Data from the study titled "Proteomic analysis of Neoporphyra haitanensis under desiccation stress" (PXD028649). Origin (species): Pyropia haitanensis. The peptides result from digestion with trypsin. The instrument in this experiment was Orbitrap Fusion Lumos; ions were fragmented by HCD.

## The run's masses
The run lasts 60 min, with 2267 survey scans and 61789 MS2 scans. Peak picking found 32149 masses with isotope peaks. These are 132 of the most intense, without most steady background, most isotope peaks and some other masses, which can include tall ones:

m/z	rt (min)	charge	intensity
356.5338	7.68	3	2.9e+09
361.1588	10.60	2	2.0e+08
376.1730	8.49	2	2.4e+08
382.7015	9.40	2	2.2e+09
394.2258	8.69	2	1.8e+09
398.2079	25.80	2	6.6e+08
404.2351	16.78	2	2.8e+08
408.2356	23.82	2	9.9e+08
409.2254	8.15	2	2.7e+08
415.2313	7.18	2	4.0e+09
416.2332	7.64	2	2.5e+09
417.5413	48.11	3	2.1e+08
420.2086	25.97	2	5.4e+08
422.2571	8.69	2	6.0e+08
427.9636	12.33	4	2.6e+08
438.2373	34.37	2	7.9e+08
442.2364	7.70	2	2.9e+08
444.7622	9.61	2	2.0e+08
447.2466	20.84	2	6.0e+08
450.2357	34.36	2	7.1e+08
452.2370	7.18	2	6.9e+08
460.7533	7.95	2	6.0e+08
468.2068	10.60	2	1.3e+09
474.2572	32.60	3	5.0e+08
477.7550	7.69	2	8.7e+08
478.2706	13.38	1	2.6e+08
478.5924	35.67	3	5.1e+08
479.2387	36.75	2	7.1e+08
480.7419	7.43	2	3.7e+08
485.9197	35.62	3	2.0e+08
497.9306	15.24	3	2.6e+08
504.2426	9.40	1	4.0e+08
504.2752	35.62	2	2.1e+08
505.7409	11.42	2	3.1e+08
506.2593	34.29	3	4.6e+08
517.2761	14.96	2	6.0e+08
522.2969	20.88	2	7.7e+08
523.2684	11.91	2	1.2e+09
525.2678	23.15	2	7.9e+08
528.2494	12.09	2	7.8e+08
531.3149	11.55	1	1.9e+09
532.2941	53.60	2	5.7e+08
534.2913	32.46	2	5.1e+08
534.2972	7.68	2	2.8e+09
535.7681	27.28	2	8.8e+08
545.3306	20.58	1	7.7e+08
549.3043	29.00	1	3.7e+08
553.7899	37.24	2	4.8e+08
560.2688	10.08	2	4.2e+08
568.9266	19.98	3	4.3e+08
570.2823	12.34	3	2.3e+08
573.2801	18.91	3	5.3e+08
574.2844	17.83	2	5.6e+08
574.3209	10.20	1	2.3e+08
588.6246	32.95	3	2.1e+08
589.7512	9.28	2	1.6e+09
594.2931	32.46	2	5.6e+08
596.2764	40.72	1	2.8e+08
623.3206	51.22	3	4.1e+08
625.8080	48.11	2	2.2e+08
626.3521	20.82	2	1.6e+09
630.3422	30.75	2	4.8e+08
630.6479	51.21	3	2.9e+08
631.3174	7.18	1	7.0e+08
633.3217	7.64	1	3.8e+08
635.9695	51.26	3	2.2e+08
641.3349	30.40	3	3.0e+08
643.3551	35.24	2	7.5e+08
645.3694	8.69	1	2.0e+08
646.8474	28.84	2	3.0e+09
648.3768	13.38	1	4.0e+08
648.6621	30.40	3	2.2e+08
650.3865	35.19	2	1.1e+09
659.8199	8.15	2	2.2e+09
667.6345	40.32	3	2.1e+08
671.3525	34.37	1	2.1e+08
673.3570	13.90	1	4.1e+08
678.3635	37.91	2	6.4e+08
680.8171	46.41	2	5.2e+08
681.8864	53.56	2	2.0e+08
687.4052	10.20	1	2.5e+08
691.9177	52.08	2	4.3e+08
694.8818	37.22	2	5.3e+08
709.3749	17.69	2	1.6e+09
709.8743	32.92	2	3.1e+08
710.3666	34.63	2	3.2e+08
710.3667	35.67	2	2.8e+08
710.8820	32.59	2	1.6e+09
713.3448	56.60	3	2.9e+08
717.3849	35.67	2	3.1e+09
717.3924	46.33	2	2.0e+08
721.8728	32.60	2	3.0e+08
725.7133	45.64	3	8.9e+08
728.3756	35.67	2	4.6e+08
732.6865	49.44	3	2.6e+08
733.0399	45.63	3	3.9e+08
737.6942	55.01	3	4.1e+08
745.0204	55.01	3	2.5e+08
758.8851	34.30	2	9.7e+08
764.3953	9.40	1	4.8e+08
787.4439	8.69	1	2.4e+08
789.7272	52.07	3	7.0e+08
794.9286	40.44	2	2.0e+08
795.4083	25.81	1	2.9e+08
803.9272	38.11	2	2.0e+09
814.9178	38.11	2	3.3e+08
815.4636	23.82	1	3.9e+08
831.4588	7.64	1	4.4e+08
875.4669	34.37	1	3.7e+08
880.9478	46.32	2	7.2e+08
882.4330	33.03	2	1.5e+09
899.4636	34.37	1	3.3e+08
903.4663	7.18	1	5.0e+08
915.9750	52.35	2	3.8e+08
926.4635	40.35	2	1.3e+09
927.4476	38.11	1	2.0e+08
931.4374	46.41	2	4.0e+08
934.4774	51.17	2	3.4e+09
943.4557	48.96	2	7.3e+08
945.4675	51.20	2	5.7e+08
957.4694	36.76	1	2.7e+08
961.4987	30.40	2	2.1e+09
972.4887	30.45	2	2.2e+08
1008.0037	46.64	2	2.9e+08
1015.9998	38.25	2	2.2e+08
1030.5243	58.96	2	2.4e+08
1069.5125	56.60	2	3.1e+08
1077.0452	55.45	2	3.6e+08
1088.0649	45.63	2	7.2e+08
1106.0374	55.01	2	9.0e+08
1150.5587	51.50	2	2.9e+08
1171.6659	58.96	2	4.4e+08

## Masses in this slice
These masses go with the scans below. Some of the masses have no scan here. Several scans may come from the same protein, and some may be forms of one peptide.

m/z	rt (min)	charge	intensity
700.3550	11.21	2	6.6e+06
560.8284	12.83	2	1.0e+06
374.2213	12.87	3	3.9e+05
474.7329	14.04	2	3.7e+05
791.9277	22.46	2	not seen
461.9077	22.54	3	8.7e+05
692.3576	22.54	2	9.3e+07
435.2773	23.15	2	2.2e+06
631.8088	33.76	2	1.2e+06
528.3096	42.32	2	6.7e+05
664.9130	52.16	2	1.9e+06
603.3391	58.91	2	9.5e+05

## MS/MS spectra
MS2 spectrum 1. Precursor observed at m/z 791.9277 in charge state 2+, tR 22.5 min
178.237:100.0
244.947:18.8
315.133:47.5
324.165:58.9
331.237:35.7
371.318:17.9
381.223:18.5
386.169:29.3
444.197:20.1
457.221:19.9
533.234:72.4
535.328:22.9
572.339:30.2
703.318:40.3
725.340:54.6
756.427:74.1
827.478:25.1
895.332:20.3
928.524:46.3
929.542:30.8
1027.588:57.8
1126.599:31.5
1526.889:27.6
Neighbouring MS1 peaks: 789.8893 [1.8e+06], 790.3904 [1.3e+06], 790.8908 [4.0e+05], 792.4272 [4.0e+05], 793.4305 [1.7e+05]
Leading candidate: ANEAAVVTAPSPVSAAK 0.90
Ions assigned: 315.133 -> b3, 386.169 -> b4, 572.339 -> y6, 756.427 -> y8, 827.478 -> y9, 928.524 -> y10, 1027.588 -> y11

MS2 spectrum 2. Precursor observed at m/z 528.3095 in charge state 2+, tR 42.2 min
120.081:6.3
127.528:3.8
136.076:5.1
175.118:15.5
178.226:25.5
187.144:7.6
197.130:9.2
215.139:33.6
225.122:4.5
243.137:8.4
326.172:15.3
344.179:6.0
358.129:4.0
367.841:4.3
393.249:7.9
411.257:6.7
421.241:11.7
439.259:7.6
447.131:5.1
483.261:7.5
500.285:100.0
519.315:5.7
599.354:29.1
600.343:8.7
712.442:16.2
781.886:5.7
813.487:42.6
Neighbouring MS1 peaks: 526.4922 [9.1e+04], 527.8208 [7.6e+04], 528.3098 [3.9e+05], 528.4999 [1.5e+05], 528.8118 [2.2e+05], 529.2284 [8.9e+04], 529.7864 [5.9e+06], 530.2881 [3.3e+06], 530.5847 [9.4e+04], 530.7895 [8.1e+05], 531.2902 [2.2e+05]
Leading candidate: ELTLVPLDR 0.95
Ions assigned: 175.118 -> y1, 197.130 -> internal VP, 215.139 -> a2, 225.122 -> b2-H2O, 243.137 -> b2, 326.172 -> b3-H2O, 344.179 -> b3, 439.259 -> b4-H2O, 483.261 -> y4-NH3, 500.285 -> y4, 599.354 -> y5, 712.442 -> y6, 813.487 -> y7

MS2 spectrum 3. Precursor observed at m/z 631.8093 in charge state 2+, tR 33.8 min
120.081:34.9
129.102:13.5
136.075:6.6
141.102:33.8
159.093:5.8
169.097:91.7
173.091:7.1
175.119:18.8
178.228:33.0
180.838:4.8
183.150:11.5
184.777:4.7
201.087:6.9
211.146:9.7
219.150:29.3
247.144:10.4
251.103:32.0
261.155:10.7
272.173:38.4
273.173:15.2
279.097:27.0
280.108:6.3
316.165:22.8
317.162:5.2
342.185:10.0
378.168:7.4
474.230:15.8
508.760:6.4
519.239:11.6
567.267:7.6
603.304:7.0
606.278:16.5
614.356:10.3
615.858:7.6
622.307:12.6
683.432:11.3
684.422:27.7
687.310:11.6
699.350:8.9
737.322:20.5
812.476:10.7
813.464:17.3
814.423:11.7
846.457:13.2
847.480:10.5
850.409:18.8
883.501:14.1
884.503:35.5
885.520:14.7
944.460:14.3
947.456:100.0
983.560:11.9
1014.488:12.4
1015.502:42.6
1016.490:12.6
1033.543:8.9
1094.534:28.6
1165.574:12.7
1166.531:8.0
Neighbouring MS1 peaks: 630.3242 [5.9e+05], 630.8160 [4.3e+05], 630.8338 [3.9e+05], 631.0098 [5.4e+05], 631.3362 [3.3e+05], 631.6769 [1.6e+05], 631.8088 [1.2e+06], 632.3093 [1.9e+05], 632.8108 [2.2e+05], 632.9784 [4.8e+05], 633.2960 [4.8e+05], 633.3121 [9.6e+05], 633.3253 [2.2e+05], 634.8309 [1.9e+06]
Leading candidate: PAFPIMSEENK 0.99
Ions assigned: 120.081 -> Imm-F, 129.102 -> y1-H2O, 141.102 -> a2, 169.097 -> b2, 261.155 -> y2, 316.165 -> b3, 342.185 -> internal PIM, 474.230 -> y8^2+, 519.239 -> y4, 606.278 -> y5, 687.310 -> internal PIMSEE, 737.322 -> y6, 850.409 -> y7, 947.456 -> y8, 1094.534 -> y9, 1165.574 -> y10

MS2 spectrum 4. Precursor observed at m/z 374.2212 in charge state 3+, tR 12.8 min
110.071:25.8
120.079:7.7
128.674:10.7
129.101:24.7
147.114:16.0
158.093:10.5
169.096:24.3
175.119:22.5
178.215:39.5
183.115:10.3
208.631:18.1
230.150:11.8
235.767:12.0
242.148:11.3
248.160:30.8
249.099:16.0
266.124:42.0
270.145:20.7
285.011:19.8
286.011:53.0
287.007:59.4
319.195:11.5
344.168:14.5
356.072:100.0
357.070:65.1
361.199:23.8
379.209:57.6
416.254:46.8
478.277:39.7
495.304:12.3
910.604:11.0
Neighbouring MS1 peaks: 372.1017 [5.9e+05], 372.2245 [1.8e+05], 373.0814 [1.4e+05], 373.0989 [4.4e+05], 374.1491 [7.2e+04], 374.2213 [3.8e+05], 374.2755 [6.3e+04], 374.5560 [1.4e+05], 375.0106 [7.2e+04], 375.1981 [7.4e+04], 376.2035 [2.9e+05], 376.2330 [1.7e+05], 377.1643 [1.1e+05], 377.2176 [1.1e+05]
Leading candidate: HQIVQVPATK 0.99
Ions assigned: 110.071 -> Imm-H, 129.101 -> y1-H2O, 147.114 -> y1, 208.631 -> y4^2+, 230.150 -> y2-H2O, 248.160 -> y2, 249.099 -> b2-NH3, 266.124 -> b2, 270.145 -> internal PAT, 319.195 -> y3, 361.199 -> b3-H2O, 379.209 -> b3, 416.254 -> y4, 478.277 -> b4

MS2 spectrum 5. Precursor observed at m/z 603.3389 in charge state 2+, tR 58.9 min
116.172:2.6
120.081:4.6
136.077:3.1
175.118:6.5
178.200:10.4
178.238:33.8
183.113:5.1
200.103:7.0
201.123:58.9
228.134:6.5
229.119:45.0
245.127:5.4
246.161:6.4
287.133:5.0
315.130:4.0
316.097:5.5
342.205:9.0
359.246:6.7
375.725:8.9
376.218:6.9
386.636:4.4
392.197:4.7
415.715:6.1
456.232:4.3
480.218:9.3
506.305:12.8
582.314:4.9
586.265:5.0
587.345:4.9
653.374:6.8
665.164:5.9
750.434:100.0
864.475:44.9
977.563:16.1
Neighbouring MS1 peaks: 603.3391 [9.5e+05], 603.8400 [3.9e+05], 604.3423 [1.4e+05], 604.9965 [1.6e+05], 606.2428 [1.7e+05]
Leading candidate: DLLNPFFIAR 0.99
Ions assigned: 120.081 -> Imm-F, 175.118 -> y1, 201.123 -> a2, 228.134 -> internal LN, 229.119 -> b2, 246.161 -> y2, 342.205 -> b3, 359.246 -> y3, 375.725 -> y6^2+, 392.197 -> internal PFF, 506.305 -> y4, 653.374 -> y5, 750.434 -> y6, 864.475 -> y7, 977.563 -> y8

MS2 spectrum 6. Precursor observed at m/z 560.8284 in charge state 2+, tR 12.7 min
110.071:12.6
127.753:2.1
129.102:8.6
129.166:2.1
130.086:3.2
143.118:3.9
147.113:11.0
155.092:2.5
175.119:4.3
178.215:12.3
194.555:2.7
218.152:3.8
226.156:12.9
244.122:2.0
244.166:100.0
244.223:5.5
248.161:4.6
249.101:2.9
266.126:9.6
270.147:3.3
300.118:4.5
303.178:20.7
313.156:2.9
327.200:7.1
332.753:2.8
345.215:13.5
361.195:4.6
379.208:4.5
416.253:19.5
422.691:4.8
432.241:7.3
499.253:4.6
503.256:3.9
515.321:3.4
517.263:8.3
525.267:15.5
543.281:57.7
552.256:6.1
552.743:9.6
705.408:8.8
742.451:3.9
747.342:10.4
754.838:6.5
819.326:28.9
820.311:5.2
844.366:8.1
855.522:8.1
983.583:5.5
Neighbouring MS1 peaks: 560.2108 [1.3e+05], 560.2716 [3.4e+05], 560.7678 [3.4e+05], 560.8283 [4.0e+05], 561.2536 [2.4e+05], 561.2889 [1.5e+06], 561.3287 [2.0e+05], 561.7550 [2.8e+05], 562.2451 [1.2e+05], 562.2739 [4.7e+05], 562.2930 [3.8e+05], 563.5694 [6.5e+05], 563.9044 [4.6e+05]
Same neutral mass as scan 4, at another charge and at about the same time. The peaks in common include scan 4's b2, b3, y1, y2 and y4.
Leading candidate: HQIVQVPATK 0.98
Ions assigned: 110.071 -> Imm-H, 129.102 -> y1-H2O, 130.086 -> y1-NH3, 147.113 -> y1, 248.161 -> y2, 249.101 -> b2-NH3, 266.126 -> b2, 270.147 -> internal PAT, 361.195 -> b3-H2O, 379.208 -> b3, 416.253 -> y4, 515.321 -> y5, 705.408 -> b6, 742.451 -> y7, 855.522 -> y8, 983.583 -> y9

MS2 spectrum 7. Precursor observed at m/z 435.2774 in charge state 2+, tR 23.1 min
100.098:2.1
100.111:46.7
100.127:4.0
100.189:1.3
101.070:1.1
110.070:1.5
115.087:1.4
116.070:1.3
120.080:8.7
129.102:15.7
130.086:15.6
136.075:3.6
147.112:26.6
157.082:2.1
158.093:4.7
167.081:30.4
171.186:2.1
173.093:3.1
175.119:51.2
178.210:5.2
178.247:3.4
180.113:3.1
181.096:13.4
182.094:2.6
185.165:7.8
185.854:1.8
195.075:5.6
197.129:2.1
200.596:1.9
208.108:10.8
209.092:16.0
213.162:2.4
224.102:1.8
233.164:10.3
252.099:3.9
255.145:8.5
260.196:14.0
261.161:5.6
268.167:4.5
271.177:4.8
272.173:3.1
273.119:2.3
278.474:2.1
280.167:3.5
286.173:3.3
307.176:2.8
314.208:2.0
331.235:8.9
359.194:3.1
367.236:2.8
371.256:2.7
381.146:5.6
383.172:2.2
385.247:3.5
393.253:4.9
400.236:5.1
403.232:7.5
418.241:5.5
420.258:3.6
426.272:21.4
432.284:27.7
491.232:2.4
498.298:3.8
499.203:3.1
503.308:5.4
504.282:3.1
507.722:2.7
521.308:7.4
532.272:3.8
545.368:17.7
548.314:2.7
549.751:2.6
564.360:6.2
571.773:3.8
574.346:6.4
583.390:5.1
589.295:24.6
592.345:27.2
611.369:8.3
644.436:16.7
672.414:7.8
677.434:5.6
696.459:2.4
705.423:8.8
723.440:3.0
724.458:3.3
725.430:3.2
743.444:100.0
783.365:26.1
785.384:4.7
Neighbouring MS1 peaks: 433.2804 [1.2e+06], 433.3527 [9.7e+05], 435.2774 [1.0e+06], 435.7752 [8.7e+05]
Leading candidate: QPVITALK 0.95
Ions assigned: 101.070 -> a1, 129.102 -> y1-H2O, 130.086 -> y1-NH3, 147.112 -> y1, 208.108 -> b2-H2O, 209.092 -> b2-NH3, 260.196 -> y2, 307.176 -> b3-H2O, 314.208 -> y3-NH3, 331.235 -> y3, 385.247 -> internal VITA, 420.258 -> b4-H2O, 426.272 -> precursor-H2O^2+, 432.284 -> y4, 521.308 -> b5-H2O, 545.368 -> y5, 592.345 -> b6-H2O, 644.436 -> y6, 705.423 -> b7-H2O, 723.440 -> b7, 724.458 -> y7-NH3

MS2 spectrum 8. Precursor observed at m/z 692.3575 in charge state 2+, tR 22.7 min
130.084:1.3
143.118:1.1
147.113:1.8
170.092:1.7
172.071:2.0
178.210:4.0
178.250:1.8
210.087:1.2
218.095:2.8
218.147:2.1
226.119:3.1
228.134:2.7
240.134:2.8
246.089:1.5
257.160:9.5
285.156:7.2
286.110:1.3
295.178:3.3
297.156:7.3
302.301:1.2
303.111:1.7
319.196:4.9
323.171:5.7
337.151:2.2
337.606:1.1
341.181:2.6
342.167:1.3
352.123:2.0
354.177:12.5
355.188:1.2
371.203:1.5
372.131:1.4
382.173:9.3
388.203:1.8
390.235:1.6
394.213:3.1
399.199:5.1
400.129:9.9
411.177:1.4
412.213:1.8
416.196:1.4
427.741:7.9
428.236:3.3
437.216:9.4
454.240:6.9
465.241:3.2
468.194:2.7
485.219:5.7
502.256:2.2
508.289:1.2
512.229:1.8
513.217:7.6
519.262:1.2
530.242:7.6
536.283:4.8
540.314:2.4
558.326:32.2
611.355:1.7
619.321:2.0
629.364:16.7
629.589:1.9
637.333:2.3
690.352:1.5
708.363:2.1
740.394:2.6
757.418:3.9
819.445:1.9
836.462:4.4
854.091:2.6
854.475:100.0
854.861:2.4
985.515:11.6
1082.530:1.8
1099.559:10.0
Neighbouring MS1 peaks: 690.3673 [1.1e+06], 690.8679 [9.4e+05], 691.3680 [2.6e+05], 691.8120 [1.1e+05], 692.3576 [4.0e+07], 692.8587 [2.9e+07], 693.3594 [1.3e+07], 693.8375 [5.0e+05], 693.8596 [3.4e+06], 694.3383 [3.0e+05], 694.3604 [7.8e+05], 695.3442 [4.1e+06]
Leading candidate: GGGLNMPQAPAATAK 0.99
Ions assigned: 130.084 -> y1-NH3, 147.113 -> y1, 172.071 -> b3, 218.095 -> internal NM-CO, 226.119 -> internal PQ, 228.134 -> internal LN, 240.134 -> internal APA, 246.089 -> internal NM, 257.160 -> a4, 285.156 -> b4, 297.156 -> internal PQA, 319.196 -> y3, 341.181 -> internal PAAT, 371.203 -> a5, 382.173 -> b5-NH3, 390.235 -> y4, 399.199 -> b5, 416.196 -> internal GLNM, 427.741 -> y9^2+, 512.229 -> b6-H2O, 513.217 -> b6-NH3, 530.242 -> b6, 536.283 -> internal PQAPAA, 540.314 -> y6-H2O, 558.326 -> y6, 611.355 -> y7-H2O, 629.364 -> y7, 740.394 -> y8-NH3, 757.418 -> y8, 836.462 -> y9-H2O, 854.475 -> y9, 985.515 -> y10, 1082.530 -> y11-NH3, 1099.559 -> y11

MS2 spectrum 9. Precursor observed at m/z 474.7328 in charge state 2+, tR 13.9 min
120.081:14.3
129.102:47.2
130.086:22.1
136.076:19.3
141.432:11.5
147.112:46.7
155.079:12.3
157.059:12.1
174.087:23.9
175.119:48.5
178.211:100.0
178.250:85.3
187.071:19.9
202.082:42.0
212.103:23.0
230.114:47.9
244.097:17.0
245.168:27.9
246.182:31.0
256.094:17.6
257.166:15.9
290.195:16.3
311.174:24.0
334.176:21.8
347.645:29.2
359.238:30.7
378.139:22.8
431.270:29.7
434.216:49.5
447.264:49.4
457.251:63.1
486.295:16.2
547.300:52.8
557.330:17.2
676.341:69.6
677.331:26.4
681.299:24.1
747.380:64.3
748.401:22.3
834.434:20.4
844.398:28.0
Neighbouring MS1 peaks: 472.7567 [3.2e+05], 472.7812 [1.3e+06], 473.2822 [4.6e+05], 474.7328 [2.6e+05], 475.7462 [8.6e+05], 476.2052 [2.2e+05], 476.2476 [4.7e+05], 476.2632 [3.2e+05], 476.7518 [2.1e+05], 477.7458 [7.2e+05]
Leading candidate: NSAELAGMR 0.90
Ions assigned: 174.087 -> a2, 175.119 -> y1, 202.082 -> b2, 256.094 -> b3-NH3, 434.216 -> y4, 547.300 -> y5, 676.341 -> y6, 747.380 -> y7

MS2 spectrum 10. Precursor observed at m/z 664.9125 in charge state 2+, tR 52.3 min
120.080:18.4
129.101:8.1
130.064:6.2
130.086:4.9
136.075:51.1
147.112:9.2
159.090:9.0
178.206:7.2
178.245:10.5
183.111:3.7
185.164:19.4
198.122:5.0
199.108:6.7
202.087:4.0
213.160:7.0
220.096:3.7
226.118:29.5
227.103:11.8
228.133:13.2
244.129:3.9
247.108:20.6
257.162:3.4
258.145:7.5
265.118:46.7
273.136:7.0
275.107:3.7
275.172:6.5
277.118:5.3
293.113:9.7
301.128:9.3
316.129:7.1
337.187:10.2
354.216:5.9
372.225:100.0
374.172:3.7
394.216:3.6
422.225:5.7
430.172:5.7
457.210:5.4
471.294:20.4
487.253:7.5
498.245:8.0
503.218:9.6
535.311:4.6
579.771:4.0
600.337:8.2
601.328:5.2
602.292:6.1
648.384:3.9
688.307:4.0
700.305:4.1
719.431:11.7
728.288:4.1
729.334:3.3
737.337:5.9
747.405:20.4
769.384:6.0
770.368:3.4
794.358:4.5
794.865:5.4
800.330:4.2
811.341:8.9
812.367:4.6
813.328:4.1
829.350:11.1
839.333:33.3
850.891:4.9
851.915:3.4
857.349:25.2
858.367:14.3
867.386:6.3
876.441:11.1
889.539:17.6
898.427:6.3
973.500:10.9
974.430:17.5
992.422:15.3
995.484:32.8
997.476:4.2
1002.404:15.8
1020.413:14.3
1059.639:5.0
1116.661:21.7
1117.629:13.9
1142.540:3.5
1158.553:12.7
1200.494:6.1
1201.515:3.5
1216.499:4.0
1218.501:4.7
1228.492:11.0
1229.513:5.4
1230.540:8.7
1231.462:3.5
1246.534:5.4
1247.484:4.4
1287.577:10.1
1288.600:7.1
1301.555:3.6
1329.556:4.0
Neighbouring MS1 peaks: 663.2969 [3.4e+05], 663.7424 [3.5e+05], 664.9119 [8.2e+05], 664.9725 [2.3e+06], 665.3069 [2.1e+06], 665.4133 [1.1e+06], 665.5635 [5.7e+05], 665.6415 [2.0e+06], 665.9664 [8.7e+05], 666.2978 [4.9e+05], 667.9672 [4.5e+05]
Leading candidate: VLGGLGIALISTSK 0.90
Ions assigned: 129.101 -> y1-H2O, 130.086 -> y1-NH3, 147.112 -> y1, 185.164 -> a2, 213.160 -> b2, 422.225 -> y4, 535.311 -> y5, 648.384 -> y6, 719.431 -> y7, 889.539 -> y9, 1059.639 -> y11, 1116.661 -> y12

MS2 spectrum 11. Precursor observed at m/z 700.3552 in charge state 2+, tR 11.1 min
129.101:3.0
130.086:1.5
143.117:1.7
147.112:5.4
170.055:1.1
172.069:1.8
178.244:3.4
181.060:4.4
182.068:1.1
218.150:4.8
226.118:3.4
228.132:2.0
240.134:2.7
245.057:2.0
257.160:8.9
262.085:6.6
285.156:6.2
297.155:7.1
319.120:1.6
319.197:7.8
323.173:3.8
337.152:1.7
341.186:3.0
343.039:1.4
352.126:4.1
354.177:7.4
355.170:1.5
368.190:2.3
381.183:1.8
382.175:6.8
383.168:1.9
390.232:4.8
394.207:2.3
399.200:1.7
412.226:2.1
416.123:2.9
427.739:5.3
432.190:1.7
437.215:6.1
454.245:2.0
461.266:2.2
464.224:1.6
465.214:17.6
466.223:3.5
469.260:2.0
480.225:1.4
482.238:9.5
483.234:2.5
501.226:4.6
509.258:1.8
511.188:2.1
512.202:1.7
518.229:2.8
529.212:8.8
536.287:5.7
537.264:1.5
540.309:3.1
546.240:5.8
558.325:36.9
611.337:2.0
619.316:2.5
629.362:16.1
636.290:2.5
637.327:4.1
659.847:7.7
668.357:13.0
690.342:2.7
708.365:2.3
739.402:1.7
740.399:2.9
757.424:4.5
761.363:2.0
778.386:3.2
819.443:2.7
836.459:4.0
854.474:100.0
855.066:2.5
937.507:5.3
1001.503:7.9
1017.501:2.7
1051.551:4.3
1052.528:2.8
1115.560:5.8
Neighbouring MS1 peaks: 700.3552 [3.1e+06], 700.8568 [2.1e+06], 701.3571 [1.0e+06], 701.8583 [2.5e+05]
Relative to scan 8, this peptide measures about 16.00 Da heavier. Recurring here: scan 8's y1, y3, y4, y6, y7, y8, y9 and y9^2+. Moved by the same mass: scan 8's b6 to 546.240, y10 to 1001.503, y11 to 1115.560.
Leading candidate: GGGLNM[Oxidation]PQAPAATAK 0.99
Ions assigned: 129.101 -> y1-H2O, 130.086 -> y1-NH3, 147.112 -> y1, 172.069 -> b3, 218.150 -> y2, 226.118 -> internal PQ, 240.134 -> internal APA, 257.160 -> a4, 262.085 -> internal NM[Oxidation], 285.156 -> b4, 297.155 -> internal PQA, 319.197 -> y3, 368.190 -> internal QAPA, 381.183 -> b5-H2O, 382.175 -> b5-NH3, 390.232 -> y4, 394.207 -> internal PQAP, 399.200 -> b5, 427.739 -> y9^2+, 432.190 -> internal GLNM[Oxidation], 461.266 -> y5, 482.238 -> b6-CH4SO, 529.212 -> b6-NH3, 540.309 -> y6-H2O, 546.240 -> b6, 558.325 -> y6, 629.362 -> y7, 668.357 -> precursor-CH4SO^2+, 739.402 -> y8-H2O, 740.399 -> y8-NH3, 757.424 -> y8, 778.386 -> b9-CH4SO, 836.459 -> y9-H2O, 854.474 -> y9, 937.507 -> y10-CH4SO, 1001.503 -> y10, 1051.551 -> y11-CH4SO, 1115.560 -> y11

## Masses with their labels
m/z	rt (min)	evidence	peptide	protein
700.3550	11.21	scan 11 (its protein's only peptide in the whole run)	GGGLNM[Oxidation]PQAPAATAK	Uncharacterized protein (A0ACC3CD66) (rests on one peptide)
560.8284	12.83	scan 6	HQIVQVPATK	rps8
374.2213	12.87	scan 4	HQIVQVPATK	rps8
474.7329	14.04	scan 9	NSAELAGMR	Uncharacterized protein (A0ACC3CA85)
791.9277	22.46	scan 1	ANEAAVVTAPSPVSAAK	Uncharacterized protein (A0ACC3CA85)
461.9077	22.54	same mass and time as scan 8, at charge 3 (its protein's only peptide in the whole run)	GGGLNMPQAPAATAK	Uncharacterized protein (A0ACC3CD66) (rests on one peptide)
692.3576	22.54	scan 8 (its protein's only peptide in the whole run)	GGGLNMPQAPAATAK	Uncharacterized protein (A0ACC3CD66) (rests on one peptide)
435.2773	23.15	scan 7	QPVITALK	rps8
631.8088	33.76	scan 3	PAFPIMSEENK	Uncharacterized protein (A0ACC3BWY7)
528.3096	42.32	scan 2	ELTLVPLDR	Uncharacterized protein (A0ACC3CA85)
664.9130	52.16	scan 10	VLGGLGIALISTSK	rps8
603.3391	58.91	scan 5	DLLNPFFIAR	Uncharacterized protein (A0ACC3BWY7)

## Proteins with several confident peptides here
- Scans 1, 2 and 9: 3 peptides of Uncharacterized protein (I4F81_009675, A0ACC3CA85, Pyropia yezoensis). These scans cover residues 397-413, 417-425 and 660-668 of its 735 residues.
- Scans 3 and 5: 2 peptides of Uncharacterized protein (I4F81_004674, A0ACC3BWY7, Pyropia yezoensis). These scans cover residues 70-80 and 223-232 of its 237 residues.
- Scans 4, 6, 7 and 10: 3 peptides of Small ribosomal subunit protein uS8c (rps8, M9PR76, Pyropia haitanensis). These scans cover residues 13-22, 63-70 and 89-102 of its 124 residues.